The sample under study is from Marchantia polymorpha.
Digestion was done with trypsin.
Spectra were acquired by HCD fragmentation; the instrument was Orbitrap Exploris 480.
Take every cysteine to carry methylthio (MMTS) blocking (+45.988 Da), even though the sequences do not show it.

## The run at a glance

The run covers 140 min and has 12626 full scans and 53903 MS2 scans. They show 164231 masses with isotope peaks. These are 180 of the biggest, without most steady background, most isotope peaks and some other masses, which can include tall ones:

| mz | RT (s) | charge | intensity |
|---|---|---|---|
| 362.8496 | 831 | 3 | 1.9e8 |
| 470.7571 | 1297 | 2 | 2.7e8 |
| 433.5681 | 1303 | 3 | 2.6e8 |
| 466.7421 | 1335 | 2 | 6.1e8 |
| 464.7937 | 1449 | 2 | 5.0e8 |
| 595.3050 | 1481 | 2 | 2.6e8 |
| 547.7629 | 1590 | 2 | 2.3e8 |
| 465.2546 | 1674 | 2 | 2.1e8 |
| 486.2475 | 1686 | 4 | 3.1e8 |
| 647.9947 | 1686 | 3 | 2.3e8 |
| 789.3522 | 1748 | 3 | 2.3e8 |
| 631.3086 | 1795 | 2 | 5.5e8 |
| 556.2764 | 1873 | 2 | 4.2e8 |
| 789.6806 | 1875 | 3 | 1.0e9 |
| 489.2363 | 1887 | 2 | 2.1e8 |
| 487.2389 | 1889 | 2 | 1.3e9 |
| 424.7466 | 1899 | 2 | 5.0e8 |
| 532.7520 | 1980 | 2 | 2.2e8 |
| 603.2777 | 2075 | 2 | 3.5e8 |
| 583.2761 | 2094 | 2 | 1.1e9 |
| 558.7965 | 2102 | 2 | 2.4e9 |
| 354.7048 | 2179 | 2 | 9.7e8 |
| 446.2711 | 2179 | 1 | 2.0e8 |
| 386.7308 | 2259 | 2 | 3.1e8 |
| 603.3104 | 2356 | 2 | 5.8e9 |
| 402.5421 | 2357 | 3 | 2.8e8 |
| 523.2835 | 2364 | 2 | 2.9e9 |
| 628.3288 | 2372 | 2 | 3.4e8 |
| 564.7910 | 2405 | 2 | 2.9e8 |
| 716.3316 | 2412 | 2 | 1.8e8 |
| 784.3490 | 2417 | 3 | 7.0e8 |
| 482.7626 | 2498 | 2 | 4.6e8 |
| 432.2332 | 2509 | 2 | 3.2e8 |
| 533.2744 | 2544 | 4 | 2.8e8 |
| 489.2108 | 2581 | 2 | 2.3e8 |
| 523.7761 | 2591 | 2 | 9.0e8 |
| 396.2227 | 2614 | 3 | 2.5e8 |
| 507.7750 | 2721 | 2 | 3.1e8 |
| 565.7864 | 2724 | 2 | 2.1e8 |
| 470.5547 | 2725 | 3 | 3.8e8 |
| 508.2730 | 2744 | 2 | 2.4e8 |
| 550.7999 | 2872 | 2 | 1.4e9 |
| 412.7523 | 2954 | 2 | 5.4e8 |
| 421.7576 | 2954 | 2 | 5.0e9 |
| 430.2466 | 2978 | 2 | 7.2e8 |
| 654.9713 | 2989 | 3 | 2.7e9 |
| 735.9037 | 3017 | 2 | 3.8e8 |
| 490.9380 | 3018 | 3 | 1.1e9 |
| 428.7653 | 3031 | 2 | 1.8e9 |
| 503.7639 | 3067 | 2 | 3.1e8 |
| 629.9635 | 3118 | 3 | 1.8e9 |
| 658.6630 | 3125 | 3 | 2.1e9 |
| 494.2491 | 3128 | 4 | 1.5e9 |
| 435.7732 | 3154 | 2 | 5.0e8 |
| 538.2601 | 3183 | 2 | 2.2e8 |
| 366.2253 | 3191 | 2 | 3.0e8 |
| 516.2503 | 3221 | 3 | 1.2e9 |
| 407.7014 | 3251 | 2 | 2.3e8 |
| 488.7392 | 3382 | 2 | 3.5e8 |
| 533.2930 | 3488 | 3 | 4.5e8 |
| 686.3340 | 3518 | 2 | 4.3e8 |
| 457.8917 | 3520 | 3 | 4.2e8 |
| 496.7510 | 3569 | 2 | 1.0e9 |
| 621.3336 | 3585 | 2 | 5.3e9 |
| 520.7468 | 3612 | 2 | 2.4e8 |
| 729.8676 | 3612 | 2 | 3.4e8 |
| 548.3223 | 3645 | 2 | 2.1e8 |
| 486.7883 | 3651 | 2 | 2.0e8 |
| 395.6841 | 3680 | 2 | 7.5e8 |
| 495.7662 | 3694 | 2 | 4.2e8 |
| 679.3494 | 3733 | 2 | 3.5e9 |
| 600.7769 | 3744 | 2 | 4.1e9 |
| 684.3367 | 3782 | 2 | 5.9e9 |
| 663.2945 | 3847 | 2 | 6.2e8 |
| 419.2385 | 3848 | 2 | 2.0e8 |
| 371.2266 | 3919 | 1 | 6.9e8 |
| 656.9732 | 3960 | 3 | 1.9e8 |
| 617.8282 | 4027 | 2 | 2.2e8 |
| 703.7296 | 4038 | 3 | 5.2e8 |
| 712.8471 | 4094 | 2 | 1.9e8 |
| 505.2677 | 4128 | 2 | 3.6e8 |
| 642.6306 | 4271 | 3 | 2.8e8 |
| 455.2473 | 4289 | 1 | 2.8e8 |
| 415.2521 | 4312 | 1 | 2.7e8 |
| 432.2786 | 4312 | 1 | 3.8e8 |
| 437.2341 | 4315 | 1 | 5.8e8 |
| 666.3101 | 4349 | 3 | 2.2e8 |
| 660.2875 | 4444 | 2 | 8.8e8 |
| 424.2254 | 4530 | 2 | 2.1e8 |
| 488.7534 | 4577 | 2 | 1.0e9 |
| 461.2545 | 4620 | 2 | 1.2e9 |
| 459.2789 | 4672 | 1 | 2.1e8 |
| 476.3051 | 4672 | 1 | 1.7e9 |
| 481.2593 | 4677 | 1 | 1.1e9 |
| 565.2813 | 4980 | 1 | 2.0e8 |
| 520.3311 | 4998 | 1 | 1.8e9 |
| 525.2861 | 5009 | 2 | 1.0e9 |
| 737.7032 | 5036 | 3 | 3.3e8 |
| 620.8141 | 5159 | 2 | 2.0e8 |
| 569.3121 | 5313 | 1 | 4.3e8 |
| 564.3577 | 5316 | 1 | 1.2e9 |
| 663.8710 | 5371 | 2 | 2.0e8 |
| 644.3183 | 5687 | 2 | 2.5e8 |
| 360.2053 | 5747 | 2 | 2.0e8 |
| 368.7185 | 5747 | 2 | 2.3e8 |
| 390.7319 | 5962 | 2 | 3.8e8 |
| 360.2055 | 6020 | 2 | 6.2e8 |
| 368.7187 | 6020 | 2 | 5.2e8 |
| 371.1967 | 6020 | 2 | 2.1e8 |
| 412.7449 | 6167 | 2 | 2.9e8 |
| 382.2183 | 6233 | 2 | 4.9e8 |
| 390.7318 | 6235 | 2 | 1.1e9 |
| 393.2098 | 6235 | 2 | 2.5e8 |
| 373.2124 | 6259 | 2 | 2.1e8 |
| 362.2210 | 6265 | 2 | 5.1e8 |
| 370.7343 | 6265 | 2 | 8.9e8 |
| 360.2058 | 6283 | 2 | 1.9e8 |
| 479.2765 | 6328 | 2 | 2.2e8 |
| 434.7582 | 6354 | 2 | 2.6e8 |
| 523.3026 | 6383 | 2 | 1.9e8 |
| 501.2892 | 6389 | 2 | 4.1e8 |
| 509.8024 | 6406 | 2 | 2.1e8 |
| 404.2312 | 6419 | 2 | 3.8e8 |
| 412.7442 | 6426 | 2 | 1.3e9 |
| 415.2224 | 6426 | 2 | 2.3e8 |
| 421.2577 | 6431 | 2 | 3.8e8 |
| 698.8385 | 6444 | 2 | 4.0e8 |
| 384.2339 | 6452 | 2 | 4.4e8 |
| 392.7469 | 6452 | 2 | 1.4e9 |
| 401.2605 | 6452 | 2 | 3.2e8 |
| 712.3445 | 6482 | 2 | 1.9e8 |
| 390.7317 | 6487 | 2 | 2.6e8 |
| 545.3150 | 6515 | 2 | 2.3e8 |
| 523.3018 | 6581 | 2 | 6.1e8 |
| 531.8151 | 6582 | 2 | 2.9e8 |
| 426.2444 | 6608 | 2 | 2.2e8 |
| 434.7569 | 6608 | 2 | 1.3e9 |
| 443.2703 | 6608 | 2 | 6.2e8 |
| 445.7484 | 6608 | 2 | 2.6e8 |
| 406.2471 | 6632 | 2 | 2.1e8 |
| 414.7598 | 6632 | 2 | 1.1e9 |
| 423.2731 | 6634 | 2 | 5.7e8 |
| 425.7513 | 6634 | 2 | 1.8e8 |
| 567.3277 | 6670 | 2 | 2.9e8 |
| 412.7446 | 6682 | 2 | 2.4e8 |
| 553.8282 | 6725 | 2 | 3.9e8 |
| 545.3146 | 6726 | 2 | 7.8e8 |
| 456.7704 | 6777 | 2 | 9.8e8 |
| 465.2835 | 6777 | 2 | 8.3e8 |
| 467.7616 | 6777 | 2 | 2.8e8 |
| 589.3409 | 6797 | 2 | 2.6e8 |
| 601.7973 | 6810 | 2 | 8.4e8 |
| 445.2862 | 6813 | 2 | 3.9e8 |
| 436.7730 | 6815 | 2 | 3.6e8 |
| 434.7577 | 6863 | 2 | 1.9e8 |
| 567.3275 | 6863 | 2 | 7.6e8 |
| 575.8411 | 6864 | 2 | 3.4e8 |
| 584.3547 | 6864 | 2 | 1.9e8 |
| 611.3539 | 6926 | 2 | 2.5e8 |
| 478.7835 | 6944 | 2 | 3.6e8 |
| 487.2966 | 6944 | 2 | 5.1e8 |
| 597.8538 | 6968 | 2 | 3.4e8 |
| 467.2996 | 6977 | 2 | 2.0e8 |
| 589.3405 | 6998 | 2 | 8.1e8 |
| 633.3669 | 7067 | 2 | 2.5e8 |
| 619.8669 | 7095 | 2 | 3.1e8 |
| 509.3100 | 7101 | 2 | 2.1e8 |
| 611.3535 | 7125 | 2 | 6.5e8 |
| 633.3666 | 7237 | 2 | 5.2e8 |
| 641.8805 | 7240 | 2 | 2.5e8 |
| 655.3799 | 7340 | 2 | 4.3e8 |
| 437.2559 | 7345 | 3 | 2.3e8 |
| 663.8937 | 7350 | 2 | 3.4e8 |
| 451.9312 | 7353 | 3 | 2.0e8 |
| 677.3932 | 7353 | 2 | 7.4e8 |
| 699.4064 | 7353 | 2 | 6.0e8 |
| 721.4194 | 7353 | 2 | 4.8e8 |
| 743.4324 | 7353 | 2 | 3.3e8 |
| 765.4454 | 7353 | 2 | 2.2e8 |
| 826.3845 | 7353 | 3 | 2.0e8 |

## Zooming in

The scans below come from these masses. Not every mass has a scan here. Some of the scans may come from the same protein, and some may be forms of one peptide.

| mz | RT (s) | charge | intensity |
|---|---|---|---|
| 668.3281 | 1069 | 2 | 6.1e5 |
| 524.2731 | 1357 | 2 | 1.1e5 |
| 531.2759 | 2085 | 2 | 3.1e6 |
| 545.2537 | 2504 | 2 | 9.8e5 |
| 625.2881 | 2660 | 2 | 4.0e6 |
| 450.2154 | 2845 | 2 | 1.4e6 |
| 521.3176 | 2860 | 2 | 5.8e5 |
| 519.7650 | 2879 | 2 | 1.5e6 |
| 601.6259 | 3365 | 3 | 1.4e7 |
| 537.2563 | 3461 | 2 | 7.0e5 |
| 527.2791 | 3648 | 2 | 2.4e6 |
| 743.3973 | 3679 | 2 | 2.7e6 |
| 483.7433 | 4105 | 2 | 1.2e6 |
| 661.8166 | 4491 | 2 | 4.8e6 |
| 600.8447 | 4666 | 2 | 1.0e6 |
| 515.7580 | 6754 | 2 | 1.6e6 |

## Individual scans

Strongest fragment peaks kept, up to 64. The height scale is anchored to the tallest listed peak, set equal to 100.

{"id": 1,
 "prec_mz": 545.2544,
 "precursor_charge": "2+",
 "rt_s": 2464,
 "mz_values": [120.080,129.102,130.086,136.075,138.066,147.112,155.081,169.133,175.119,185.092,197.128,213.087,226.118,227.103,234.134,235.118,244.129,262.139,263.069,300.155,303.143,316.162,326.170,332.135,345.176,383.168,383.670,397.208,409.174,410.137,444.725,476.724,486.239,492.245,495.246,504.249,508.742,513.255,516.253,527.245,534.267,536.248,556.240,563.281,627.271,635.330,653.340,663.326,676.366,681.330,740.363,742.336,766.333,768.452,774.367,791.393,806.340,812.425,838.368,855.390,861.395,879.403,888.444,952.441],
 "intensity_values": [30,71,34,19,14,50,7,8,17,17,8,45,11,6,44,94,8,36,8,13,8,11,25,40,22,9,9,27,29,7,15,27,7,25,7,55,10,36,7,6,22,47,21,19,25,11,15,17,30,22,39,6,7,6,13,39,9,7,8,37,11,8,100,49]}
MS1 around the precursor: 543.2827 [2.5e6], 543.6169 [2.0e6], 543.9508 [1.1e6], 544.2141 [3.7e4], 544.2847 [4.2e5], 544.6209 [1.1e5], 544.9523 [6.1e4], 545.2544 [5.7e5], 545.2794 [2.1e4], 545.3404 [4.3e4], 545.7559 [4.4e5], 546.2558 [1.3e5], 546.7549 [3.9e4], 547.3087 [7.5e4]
Rank 1: HPDLAFM[+15.9949]DK
Conf.: 0.99
Could also be: none close
From: Uncharacterized protein (AXG93_1052s1320, A0A176VU33)
Peak assignments:
imm F	120.080
y1-H2O+	129.102
y1-NH3+	130.086
y1+	147.112
int. PD-CO	185.092
int. PD	213.087
b2+	235.118
y2-H2O+	244.129
y2+	262.139
int. M[+15.9949]D	263.069
int. DLA	300.155
int. PDL	326.170
b3-H2O+	332.135
y3-CH4SO+	345.176
int. PDLA	397.208
y3+	409.174
int. FM[+15.9949]D	410.137
y8-CH4SO++	444.725
y8++	476.724
y4-CH4SO+	492.245
parent-CH4SO++	513.255
b5-H2O+	516.253
b5+	534.267
parent-H2O++	536.248
y4+	556.240
y5-CH4SO+	563.281
a6+	653.340
b6-H2O+	663.326
y6-CH4SO+	676.366
b6+	681.330
y6+	740.363
y7-CH4SO+	791.393
y7-NH3+	838.368
y7+	855.390
b8-CH4SO+	879.403
y8-CH4SO+	888.444
y8+	952.441

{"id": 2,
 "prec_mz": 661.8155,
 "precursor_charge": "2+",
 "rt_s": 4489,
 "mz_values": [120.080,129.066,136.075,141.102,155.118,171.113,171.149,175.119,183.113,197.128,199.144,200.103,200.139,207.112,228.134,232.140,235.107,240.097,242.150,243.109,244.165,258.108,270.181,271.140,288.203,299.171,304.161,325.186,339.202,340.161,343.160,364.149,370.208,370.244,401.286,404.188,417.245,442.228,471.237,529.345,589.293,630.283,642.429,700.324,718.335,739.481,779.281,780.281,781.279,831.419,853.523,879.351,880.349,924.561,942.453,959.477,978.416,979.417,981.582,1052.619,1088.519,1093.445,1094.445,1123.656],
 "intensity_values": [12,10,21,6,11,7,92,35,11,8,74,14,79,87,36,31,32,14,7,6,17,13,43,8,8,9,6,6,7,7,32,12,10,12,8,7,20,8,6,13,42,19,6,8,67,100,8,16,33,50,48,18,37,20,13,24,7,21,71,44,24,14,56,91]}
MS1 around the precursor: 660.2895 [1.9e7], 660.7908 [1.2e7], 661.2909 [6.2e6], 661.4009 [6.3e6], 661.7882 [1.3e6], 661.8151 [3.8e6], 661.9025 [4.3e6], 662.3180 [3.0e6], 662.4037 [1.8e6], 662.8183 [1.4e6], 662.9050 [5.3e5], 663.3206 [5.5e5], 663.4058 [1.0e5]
Rank 1: SFEQIEGDIER
Conf.: 0.99
Could also be: none close
From: Uncharacterized protein (AXG93_1052s1320, A0A176VU33)
Peak assignments:
imm F	120.080
y1+	175.119
a2+	207.112
b2+	235.107
y2+	304.161
b3+	364.149
y3+	417.245
y8-H2O++	471.237
y5+	589.293
y6-H2O+	700.324
y6+	718.335
y7+	831.419
y8-NH3+	942.453
y8+	959.477
y9+	1088.519

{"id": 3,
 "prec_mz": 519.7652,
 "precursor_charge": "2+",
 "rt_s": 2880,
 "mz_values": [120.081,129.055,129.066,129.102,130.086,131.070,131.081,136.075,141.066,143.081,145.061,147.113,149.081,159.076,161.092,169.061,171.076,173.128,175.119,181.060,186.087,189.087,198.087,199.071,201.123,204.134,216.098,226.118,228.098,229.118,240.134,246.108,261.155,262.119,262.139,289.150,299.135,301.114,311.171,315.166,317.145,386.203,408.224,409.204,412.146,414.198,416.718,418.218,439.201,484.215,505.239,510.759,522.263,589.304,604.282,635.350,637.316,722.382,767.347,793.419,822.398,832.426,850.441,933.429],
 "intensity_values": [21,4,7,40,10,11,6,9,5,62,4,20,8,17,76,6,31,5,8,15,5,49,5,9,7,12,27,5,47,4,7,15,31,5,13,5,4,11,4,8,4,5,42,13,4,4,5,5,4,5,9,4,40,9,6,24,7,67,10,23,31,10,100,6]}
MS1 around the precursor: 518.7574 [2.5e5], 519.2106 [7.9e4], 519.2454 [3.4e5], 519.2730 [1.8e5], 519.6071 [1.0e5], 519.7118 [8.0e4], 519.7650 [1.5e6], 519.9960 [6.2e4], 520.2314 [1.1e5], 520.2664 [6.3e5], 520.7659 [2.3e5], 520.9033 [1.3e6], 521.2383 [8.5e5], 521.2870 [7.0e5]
Rank 1: STGASLNFGGK
Conf.: 0.99
Could also be: none close
From: CCR4-NOT transcription complex subunit 1-like (AXG93_4421s1330, A0A176WFJ4)
Peak assignments:
imm F	120.081
int. GA	129.066
y1-H2O+	129.102
y1-NH3+	130.086
int. TG-CO	131.081
int. TG-H2O	141.066
y1+	147.113
int. TG	159.076
a2+	161.092
b2-H2O+	171.076
int. SL-CO	173.128
b2+	189.087
int. GAS-H2O	198.087
int. SL	201.123
y2+	204.134
int. GAS	216.098
b3-H2O+	228.098
b3+	246.108
y3+	261.155
int. NF	262.119
a4+	289.150
b4-H2O+	299.135
int. SLN	315.166
b4+	317.145
int. ASLN	386.203
y4+	408.224
y9-H2O++	416.718
y5-NH3+	505.239
parent-H2O++	510.759
y5+	522.263
y6+	635.350
y7+	722.382
y8+	793.419
y9-H2O+	832.426
y9+	850.441

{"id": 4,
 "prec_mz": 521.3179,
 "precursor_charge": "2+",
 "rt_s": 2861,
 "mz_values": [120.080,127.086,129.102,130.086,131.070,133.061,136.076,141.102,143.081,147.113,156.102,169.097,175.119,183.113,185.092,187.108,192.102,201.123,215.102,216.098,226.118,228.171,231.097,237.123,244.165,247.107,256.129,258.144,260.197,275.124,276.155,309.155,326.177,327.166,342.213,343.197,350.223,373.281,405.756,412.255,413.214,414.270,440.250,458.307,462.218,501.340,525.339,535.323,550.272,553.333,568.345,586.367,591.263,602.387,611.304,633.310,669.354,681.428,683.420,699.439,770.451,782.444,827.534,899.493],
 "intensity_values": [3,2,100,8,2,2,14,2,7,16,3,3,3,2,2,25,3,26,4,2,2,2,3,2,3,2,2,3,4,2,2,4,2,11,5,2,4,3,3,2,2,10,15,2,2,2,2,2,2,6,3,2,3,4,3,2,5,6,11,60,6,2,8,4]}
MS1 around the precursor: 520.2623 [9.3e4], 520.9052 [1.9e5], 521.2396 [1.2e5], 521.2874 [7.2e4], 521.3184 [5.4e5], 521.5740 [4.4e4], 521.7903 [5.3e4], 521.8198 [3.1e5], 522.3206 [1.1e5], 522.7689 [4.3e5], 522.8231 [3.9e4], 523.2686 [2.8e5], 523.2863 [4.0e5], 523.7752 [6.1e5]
Rank 1: DVKPTQLLK
Conf.: 0.99
Could also be: none close
From: CCR4-NOT transcription complex subunit 1-like (AXG93_4421s1330, A0A176WFJ4)
Peak assignments:
y1-H2O+	129.102
y1-NH3+	130.086
y1+	147.113
a2+	187.108
b2+	215.102
int. VK	228.171
y2+	260.197
int. PTQ-H2O	309.155
int. PTQ	327.166
b3+	343.197
y6++	350.223
y3+	373.281
y7-NH3++	405.756
a4+	412.255
y7++	414.270
b4+	440.250
y4+	501.340
int. PTQLL	553.333
y5+	602.387
b6+	669.354
y6-H2O+	681.428
y6+	699.439
b7+	782.444
y7+	827.534

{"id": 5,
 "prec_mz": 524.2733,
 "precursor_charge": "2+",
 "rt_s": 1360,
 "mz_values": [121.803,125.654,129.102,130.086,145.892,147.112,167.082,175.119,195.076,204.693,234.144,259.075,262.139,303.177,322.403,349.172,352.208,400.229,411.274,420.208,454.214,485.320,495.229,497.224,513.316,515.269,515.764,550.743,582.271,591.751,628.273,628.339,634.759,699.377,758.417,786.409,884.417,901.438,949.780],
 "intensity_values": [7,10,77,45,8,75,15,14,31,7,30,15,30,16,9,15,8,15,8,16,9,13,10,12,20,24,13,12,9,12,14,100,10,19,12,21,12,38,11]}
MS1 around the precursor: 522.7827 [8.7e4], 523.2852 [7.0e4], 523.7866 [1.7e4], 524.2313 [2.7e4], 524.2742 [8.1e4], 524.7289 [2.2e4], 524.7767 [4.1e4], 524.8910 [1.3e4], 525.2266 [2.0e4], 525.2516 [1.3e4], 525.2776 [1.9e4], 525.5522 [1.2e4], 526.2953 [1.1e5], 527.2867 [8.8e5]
Rank 1: RGSVLDASDK
Conf.: 0.99
Could also be: none close
From: Histone-lysine N-methyltransferase ASHH2 (AXG93_1508s1100, A0A176W9Y0)
Peak assignments:
y1-H2O+	129.102
y1-NH3+	130.086
y1+	147.112
y2+	262.139
y3+	349.172
b4+	400.229
y4+	420.208
a5+	485.320
b5+	513.316
parent-H2O++	515.269
parent-NH3++	515.764
b6+	628.339
b7+	699.377
a8+	758.417
b8+	786.409
b9-NH3+	884.417
b9+	901.438

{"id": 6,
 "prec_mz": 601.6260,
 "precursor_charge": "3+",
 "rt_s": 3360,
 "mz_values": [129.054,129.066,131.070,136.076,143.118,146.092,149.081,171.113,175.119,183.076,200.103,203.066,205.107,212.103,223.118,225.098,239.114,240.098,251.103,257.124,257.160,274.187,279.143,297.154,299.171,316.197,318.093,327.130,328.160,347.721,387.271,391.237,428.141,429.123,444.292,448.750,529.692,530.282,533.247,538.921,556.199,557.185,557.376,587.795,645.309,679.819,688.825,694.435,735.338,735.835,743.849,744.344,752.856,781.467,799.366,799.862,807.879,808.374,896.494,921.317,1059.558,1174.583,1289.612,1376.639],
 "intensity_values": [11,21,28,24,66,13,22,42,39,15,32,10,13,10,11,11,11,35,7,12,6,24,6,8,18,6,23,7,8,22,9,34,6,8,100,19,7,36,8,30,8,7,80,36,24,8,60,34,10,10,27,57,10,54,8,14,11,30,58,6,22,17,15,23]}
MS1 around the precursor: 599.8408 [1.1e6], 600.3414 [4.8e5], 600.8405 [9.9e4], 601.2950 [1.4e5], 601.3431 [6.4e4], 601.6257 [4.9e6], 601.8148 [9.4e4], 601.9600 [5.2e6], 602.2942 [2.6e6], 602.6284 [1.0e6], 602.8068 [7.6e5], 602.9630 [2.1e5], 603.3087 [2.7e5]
Rank 1: VAQQSDDYDSHLGIVR
Conf.: 0.99
Could also be: none close
From: Uncharacterized protein (AXG93_1052s1320, A0A176VU33)
Peak assignments:
imm Y	136.076
a2+	143.118
b2+	171.113
y1+	175.119
int. AQ	200.103
int. SD	203.066
int. SH	225.098
int. QQ	257.124
y2-NH3+	257.160
y2+	274.187
b3+	299.171
int. SDD	318.093
int. AQQ	328.160
y6++	347.721
y3+	387.271
y7++	391.237
y4+	444.292
y8++	448.750
y9++	530.282
y5+	557.376
y10++	587.795
y11++	645.309
y12-H2O++	679.819
y12++	688.825
y6+	694.435
y13-H2O++	743.849
y13-NH3++	744.344
y13++	752.856
y7+	781.467
y14-H2O++	807.879
y14-NH3++	808.374
y8+	896.494
y9+	1059.558
y10+	1174.583
y11+	1289.612
y12+	1376.639

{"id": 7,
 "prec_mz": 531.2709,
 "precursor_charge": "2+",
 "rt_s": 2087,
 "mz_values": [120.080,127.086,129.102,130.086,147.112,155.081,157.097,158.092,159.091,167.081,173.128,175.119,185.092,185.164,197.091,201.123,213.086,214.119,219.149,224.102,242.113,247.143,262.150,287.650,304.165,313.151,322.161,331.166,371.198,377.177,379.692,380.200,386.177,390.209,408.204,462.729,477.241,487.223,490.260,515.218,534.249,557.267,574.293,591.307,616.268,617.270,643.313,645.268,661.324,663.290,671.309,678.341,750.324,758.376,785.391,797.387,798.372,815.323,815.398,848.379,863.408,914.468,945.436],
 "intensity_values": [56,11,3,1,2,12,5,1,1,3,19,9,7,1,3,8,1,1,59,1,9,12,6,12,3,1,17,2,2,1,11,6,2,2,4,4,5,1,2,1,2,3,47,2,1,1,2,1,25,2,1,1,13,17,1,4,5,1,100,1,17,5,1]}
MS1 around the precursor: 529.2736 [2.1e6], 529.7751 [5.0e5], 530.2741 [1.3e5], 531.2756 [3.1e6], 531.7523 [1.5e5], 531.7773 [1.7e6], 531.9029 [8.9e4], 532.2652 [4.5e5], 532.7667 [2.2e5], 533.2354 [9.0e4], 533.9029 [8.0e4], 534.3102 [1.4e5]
Rank 1: FVGPSPSQSR
Conf.: 0.99
Could also be: none close
From: CCR4-NOT transcription complex subunit 1-like (AXG93_4421s1330, A0A176WFJ4)
Peak assignments:
imm F	120.080
int. GP-CO	127.086
int. VG-CO	129.102
int. GP	155.081
int. VG	157.097
y1-NH3+	158.092
int. PS-H2O	167.081
y1+	175.119
int. PS	185.092
a2+	219.149
int. GPS-H2O	224.102
int. GPS	242.113
b2+	247.143
y2+	262.150
y5++	287.650
b3+	304.165
int. PSQ	313.151
y6-H2O++	322.161
y6++	331.166
y7++	379.692
y3+	390.209
y8++	408.204
y4+	477.241
y5-NH3+	557.267
y5+	574.293
y6-H2O+	643.313
y6+	661.324
y7+	758.376
y8-H2O+	797.387
y8-NH3+	798.372
y8+	815.398
y9+	914.468
Further peaks fit a co-eluting peptide: TVISEETER, charge 2, m/z 532.27; its peaks: b2+ 201.123, y4+ 534.249, y5+ 663.290, y6+ 750.324, y7+ 863.408

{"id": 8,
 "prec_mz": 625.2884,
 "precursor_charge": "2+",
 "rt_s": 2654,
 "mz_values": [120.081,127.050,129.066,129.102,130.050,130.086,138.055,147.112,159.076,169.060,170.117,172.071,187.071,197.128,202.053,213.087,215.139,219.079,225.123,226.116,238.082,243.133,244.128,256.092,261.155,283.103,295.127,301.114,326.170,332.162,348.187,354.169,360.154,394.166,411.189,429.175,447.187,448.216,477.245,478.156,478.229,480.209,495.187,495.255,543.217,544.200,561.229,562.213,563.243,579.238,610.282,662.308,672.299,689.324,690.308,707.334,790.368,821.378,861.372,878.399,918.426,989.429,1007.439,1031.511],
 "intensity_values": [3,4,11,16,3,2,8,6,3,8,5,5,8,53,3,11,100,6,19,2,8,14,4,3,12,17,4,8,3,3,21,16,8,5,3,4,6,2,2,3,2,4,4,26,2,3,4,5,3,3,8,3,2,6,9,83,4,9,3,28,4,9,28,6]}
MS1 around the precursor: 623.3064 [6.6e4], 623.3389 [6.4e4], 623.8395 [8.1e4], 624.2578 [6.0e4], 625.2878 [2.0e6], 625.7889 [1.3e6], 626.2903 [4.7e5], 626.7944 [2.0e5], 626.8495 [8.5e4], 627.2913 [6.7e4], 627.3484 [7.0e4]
Rank 1: EIEGNPDFSNK
Conf.: 0.99
Could also be: none close
From: CCR4-NOT transcription complex subunit 1-like (AXG93_4421s1330, A0A176WFJ4)
Peak assignments:
imm F	120.081
y1-H2O+	129.102
y1-NH3+	130.086
y1+	147.112
int. EG-CO	159.076
int. EG-H2O	169.060
int. GN	172.071
int. EG	187.071
int. PD	213.087
a2+	215.139
b2-H2O+	225.123
b2+	243.133
y2-NH3+	244.128
y2+	261.155
int. EGN-H2O	283.103
int. EGN	301.114
y3+	348.187
y6++	354.169
int. PDF	360.154
y7++	411.189
int. PDFS	447.187
y4-H2O+	477.245
y4-NH3+	478.229
y4+	495.255
int. PDFSN	561.229
y5+	610.282
y6-H2O+	689.324
y6-NH3+	690.308
y6+	707.334
y7+	821.378
y8-NH3+	861.372
y8+	878.399
y9+	1007.439

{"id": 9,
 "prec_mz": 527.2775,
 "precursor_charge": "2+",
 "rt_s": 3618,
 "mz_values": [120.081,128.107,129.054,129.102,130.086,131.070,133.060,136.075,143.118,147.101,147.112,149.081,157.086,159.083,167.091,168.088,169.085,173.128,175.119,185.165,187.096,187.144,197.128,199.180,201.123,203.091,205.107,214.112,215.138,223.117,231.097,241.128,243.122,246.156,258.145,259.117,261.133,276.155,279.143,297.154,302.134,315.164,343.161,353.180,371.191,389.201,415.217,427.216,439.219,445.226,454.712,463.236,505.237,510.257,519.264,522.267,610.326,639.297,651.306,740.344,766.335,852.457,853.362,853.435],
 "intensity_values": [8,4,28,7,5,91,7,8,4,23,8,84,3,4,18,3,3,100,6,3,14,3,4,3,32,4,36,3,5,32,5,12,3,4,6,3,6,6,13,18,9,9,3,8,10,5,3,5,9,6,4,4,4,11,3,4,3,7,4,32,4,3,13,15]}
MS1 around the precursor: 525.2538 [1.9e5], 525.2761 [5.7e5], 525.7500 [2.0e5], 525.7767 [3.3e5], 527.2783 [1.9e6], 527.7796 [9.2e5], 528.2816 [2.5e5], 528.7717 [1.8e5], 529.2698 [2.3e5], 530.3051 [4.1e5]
Rank 1: SLITEAYEK
Conf.: 0.99
Could also be: none close
From: CCR4-NOT transcription complex subunit 1-like (AXG93_4421s1330, A0A176WFJ4)
Peak assignments:
y1-H2O+	129.102
y1-NH3+	130.086
imm Y	136.075
y1+	147.112
a2+	173.128
b2+	201.123
y2-H2O+	258.145
y2+	276.155
int. TEA	302.134
int. ITEA	415.217
y7++	427.216
y3+	439.219
y4+	510.257
y5+	639.297
y6+	740.344
y7+	853.435

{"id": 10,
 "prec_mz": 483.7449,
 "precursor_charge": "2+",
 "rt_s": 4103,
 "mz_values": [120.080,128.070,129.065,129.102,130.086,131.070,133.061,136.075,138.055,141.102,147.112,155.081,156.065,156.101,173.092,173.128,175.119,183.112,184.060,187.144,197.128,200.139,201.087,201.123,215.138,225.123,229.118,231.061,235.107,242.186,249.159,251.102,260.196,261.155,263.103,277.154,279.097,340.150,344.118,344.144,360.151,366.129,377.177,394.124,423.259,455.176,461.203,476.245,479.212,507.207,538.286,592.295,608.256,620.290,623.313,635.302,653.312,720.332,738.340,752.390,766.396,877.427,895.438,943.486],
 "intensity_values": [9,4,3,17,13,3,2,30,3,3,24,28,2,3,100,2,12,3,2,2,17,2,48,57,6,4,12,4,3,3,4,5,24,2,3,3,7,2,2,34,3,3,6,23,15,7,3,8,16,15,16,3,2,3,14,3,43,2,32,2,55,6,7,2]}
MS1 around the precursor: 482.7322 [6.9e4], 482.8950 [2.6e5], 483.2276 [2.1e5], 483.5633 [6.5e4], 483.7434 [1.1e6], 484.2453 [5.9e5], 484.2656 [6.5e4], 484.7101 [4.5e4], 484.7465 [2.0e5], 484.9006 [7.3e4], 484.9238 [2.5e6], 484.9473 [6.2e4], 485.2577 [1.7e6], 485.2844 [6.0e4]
Rank 1: AEIDDYLK
Conf.: 0.90
Could also be: none close
From: CCR4-NOT transcription complex subunit 1-like (AXG93_4421s1330, A0A176WFJ4)
Peak assignments:
y1-H2O+	129.102
y1-NH3+	130.086
imm Y	136.075
y1+	147.112
a2+	173.092
b2+	201.087
int. ID-CO	201.123
int. ID	229.118
int. DD	231.061
y2-H2O+	242.186
int. YL-CO	249.159
int. DY-CO	251.102
y2+	260.196
int. YL	277.154
int. DY	279.097
int. IDD	344.144
int. DDY	394.124
y3+	423.259
int. IDDY	507.207
y4+	538.286
y5-H2O+	635.302
y5+	653.312
y6+	766.396
y7-H2O+	877.427
y7+	895.438

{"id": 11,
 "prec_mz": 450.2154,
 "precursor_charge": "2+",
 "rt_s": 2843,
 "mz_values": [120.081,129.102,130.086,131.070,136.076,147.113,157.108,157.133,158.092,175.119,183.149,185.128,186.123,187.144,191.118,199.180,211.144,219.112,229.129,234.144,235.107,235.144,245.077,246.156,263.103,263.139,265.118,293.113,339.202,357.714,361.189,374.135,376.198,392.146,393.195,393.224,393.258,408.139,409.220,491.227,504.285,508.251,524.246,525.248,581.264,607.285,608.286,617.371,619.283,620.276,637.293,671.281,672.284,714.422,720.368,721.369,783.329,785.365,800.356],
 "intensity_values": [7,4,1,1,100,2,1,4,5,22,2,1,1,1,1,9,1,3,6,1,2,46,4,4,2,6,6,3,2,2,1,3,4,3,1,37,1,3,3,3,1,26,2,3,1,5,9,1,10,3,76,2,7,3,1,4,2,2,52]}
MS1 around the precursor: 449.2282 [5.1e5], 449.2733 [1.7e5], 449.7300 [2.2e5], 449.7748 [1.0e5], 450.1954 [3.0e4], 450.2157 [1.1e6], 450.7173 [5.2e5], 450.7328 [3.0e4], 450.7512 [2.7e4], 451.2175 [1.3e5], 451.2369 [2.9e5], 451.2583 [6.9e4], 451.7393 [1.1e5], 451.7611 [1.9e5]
Rank 1: VYEDFAR
Conf.: 0.99
Could also be: none close
From: CCR4-NOT transcription complex subunit 1-like (AXG93_4421s1330, A0A176WFJ4)
Peak assignments:
imm F	120.081
imm Y	136.076
y1-H2O+	157.108
y1-NH3+	158.092
y1+	175.119
int. FA-CO	191.118
int. FA	219.112
y2-NH3+	229.129
int. DF-CO	235.107
a2+	235.144
int. ED	245.077
y2+	246.156
int. DF	263.103
b2+	263.139
int. YE-CO	265.118
int. YE	293.113
int. EDF-H2O	374.135
y3-NH3+	376.198
int. EDF	392.146
y3+	393.224
int. YED	408.139
y4-NH3+	491.227
y4+	508.251
y5-H2O+	619.283
y5+	637.293
y6-NH3+	783.329
y6+	800.356

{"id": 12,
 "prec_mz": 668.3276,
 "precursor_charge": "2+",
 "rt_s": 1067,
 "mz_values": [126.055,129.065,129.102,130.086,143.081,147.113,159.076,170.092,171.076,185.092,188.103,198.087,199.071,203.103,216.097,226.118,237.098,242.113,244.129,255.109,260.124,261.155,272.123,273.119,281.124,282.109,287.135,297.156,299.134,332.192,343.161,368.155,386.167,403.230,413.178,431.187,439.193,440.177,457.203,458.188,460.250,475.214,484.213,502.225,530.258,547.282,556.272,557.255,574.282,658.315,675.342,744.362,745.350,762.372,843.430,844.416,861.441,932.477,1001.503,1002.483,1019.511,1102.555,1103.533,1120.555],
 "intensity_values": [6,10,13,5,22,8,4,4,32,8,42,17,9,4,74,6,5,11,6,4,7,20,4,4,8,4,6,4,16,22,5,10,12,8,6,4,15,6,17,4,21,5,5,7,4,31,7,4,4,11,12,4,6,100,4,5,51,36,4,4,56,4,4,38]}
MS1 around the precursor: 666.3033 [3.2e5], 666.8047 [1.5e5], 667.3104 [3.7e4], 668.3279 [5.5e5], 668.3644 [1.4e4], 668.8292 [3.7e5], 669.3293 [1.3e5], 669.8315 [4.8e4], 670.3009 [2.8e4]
Rank 1: NTTSAVSQSGAANK
Conf.: 0.99
Could also be: none close
From: CCR4-NOT transcription complex subunit 1-like (AXG93_4421s1330, A0A176WFJ4)
Peak assignments:
int. GA	129.065
y1-H2O+	129.102
y1-NH3+	130.086
int. AA	143.081
y1+	147.113
int. SA	159.076
int. TT-H2O	185.092
a2+	188.103
b2-H2O+	198.087
b2-NH3+	199.071
int. TT	203.103
b2+	216.097
int. TSA-H2O	242.113
y2-NH3+	244.129
int. QSG-H2O	255.109
int. TSA	260.124
y2+	261.155
int. QSG	273.119
int. SGAA	287.135
b3-H2O+	299.134
y3+	332.192
b4-H2O+	386.167
y4+	403.230
b5-H2O+	457.203
b5-NH3+	458.188
y5+	460.250
b5+	475.214
y6-NH3+	530.258
y6+	547.282
b6-H2O+	556.272
b6-NH3+	557.255
b6+	574.282
y7-NH3+	658.315
y7+	675.342
y8-H2O+	744.362
y8-NH3+	745.350
y8+	762.372
y9-H2O+	843.430
y9-NH3+	844.416
y9+	861.441
y10+	932.477
y11-H2O+	1001.503
y11-NH3+	1002.483
y11+	1019.511
y12-H2O+	1102.555
y12-NH3+	1103.533
y12+	1120.555

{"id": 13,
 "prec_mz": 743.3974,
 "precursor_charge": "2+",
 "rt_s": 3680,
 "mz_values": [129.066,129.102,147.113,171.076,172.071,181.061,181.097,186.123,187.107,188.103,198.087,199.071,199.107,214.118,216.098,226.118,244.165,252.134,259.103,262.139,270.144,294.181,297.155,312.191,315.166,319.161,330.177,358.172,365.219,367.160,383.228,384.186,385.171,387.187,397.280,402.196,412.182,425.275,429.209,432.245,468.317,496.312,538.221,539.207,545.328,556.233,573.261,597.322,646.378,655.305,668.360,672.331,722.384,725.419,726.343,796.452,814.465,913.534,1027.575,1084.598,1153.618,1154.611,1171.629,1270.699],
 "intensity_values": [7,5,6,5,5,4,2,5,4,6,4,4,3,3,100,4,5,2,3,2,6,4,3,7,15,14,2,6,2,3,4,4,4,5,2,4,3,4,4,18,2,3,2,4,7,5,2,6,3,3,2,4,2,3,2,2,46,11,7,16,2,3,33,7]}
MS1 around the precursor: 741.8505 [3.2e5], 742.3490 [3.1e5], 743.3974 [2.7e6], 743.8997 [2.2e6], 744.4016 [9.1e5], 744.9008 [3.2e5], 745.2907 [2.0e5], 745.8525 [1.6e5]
Rank 1: TNVSGNVAPTIIGDK
Conf.: 0.99
Could also be: none close
From: Uncharacterized protein (AXG93_1052s1320, A0A176VU33)
Peak assignments:
y1-H2O+	129.102
y1+	147.113
int. GN	172.071
int. PT-H2O	181.097
int. NV-CO	186.123
int. VS	187.107
a2+	188.103
b2-H2O+	198.087
b2-NH3+	199.071
int. PT	199.107
int. NV	214.118
b2+	216.098
int. APT-H2O	252.134
int. SGN	259.103
y2+	262.139
int. APT	270.144
int. PTI-H2O	294.181
b3-H2O+	297.155
int. PTI	312.191
b3+	315.166
y3+	319.161
int. NVSG	358.172
int. APTI	383.228
b4-H2O+	384.186
b4-NH3+	385.171
b4+	402.196
int. PTII	425.275
y4+	432.245
y5+	545.328
b6-NH3+	556.233
b6+	573.261
int. PTIIGD	597.322
y6+	646.378
b7-NH3+	655.305
b7+	672.331
y7-H2O+	725.419
b8-NH3+	726.343
y8-H2O+	796.452
y8+	814.465
y9+	913.534
y10+	1027.575
y11+	1084.598
y12-H2O+	1153.618
y12-NH3+	1154.611
y12+	1171.629
y13+	1270.699

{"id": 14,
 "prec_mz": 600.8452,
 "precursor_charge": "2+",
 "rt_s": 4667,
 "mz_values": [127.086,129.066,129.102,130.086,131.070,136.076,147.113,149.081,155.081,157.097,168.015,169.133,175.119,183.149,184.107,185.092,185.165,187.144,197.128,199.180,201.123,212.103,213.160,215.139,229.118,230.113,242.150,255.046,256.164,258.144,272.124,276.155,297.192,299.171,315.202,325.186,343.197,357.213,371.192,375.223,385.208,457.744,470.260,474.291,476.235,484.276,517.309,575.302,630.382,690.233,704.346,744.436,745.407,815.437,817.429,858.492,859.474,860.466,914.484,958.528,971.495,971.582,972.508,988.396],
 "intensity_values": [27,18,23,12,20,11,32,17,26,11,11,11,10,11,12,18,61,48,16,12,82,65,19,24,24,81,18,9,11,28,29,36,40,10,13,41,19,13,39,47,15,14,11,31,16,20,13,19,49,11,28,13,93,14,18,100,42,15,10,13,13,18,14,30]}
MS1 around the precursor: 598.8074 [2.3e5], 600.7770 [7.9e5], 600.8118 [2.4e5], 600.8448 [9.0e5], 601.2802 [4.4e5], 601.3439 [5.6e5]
Rank 1: GATLLDGVVVEK
Conf.: 0.99
Could also be: none close
From: Uncharacterized protein (AXG93_1052s1320, A0A176VU33)
Peak assignments:
b2+	129.066
y1-H2O+	129.102
y1-NH3+	130.086
y1+	147.113
int. GV	157.097
int. TL-CO	187.144
int. TL-H2O	197.128
int. LD-CO	201.123
b3-H2O+	212.103
int. TL	215.139
int. LD	229.118
b3+	230.113
int. GVV	256.164
y2-H2O+	258.144
int. DGV	272.124
y2+	276.155
a4+	315.202
b4-H2O+	325.186
b4+	343.197
y3-H2O+	357.213
int. DGVV	371.192
y3+	375.223
int. LDGV	385.208
y4+	474.291
y6+	630.382
y7+	745.407
y8+	858.492
y9+	971.582

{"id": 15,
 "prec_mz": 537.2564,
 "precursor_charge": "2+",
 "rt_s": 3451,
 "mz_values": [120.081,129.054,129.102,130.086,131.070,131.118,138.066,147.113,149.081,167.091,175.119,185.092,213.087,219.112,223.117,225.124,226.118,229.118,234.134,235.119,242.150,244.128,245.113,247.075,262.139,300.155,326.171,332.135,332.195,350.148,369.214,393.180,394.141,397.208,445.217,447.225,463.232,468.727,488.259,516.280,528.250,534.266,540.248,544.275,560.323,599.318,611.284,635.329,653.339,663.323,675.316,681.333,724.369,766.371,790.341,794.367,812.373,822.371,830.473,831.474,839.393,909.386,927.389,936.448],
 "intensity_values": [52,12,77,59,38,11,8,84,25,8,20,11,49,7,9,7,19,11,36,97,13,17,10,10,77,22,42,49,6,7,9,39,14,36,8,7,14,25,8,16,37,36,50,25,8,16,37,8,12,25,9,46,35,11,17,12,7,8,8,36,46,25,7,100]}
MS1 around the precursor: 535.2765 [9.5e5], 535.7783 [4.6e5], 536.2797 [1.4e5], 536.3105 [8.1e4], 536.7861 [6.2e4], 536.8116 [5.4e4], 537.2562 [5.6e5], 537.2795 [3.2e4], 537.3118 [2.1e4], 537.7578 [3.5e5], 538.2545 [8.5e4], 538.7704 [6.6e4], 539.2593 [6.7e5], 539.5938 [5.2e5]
Compared with scan 1, the neutral mass is about 16.00 Da lighter. Recurring here: scan 1's b2+, b5+, b6+, y1+ and y2+. Moved by the same mass: scan 1's y3+ to 393.180, y4+ to 540.248, y6+ to 724.369, y7+ to 839.393, y8+ to 936.448.
Rank 1: HPDLAFMDK
Conf.: 0.99
Could also be: none close
From: Uncharacterized protein (AXG93_1052s1320, A0A176VU33)
Peak assignments:
imm F	120.081
y1-H2O+	129.102
y1-NH3+	130.086
y1+	147.113
int. PD-CO	185.092
int. PD	213.087
int. AF	219.112
int. DL	229.118
b2+	235.119
y2-H2O+	244.128
y2-NH3+	245.113
int. MD	247.075
y2+	262.139
int. DLA	300.155
int. PDL	326.171
b3-H2O+	332.135
int. LAF	332.195
b3+	350.148
y3+	393.180
int. FMD	394.141
int. PDLA	397.208
b4-H2O+	445.217
int. DLAF	447.225
b4+	463.232
y8++	468.727
parent-H2O++	528.250
b5+	534.266
y4+	540.248
int. PDLAF	544.275
y5+	611.284
a6+	653.339
b6-H2O+	663.323
int. PDLAFM	675.316
b6+	681.333
y6+	724.369
b7-H2O+	794.367
b7+	812.373
y7-NH3+	822.371
y7+	839.393
b8-H2O+	909.386
y8+	936.448

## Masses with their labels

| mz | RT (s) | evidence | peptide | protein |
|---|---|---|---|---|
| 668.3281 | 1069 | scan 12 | NTTSAVSQSGAANK | CCR4-NOT transcription complex subunit 1-like (A0A176WFJ4) |
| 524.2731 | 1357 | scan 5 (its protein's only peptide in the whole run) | RGSVLDASDK | Histone-lysine N-methyltransferase ASHH2 (A0A176W9Y0) (rests on one peptide) |
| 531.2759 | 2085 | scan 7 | FVGPSPSQSR | CCR4-NOT transcription complex subunit 1-like (A0A176WFJ4) |
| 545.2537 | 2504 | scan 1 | HPDLAFM[+15.9949]DK | Uncharacterized protein (A0A176VU33) |
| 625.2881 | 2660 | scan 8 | EIEGNPDFSNK | CCR4-NOT transcription complex subunit 1-like (A0A176WFJ4) |
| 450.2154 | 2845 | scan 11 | VYEDFAR | CCR4-NOT transcription complex subunit 1-like (A0A176WFJ4) |
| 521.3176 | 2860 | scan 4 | DVKPTQLLK | CCR4-NOT transcription complex subunit 1-like (A0A176WFJ4) |
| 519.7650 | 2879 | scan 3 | STGASLNFGGK | CCR4-NOT transcription complex subunit 1-like (A0A176WFJ4) |
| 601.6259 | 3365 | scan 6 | VAQQSDDYDSHLGIVR | Uncharacterized protein (A0A176VU33) |
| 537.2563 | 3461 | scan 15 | HPDLAFMDK | Uncharacterized protein (A0A176VU33) |
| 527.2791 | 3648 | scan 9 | SLITEAYEK | CCR4-NOT transcription complex subunit 1-like (A0A176WFJ4) |
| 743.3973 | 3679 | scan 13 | TNVSGNVAPTIIGDK | Uncharacterized protein (A0A176VU33) |
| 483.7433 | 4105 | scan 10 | AEIDDYLK | CCR4-NOT transcription complex subunit 1-like (A0A176WFJ4) |
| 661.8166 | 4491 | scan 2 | SFEQIEGDIER | Uncharacterized protein (A0A176VU33) |
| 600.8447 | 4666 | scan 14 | GATLLDGVVVEK | Uncharacterized protein (A0A176VU33) |
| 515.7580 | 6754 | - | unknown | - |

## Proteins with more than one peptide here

- Scans 1, 2, 6, 13, 14 and 15: 5 peptides of Uncharacterized protein (AXG93_1052s1320, A0A176VU33). These scans cover residues 111-125, 148-159, 221-231, 235-250 and 253-261 of its 268 residues.
- Scans 3, 4, 7, 8, 9, 10, 11 and 12: 8 peptides of CCR4-NOT transcription complex subunit 1-like (AXG93_4421s1330, A0A176WFJ4). These scans cover residues 880-889, 940-950, 1164-1172, 1239-1247, 1252-1262, 1545-1551, 1905-1918 and 2283-2290 of its 2498 residues.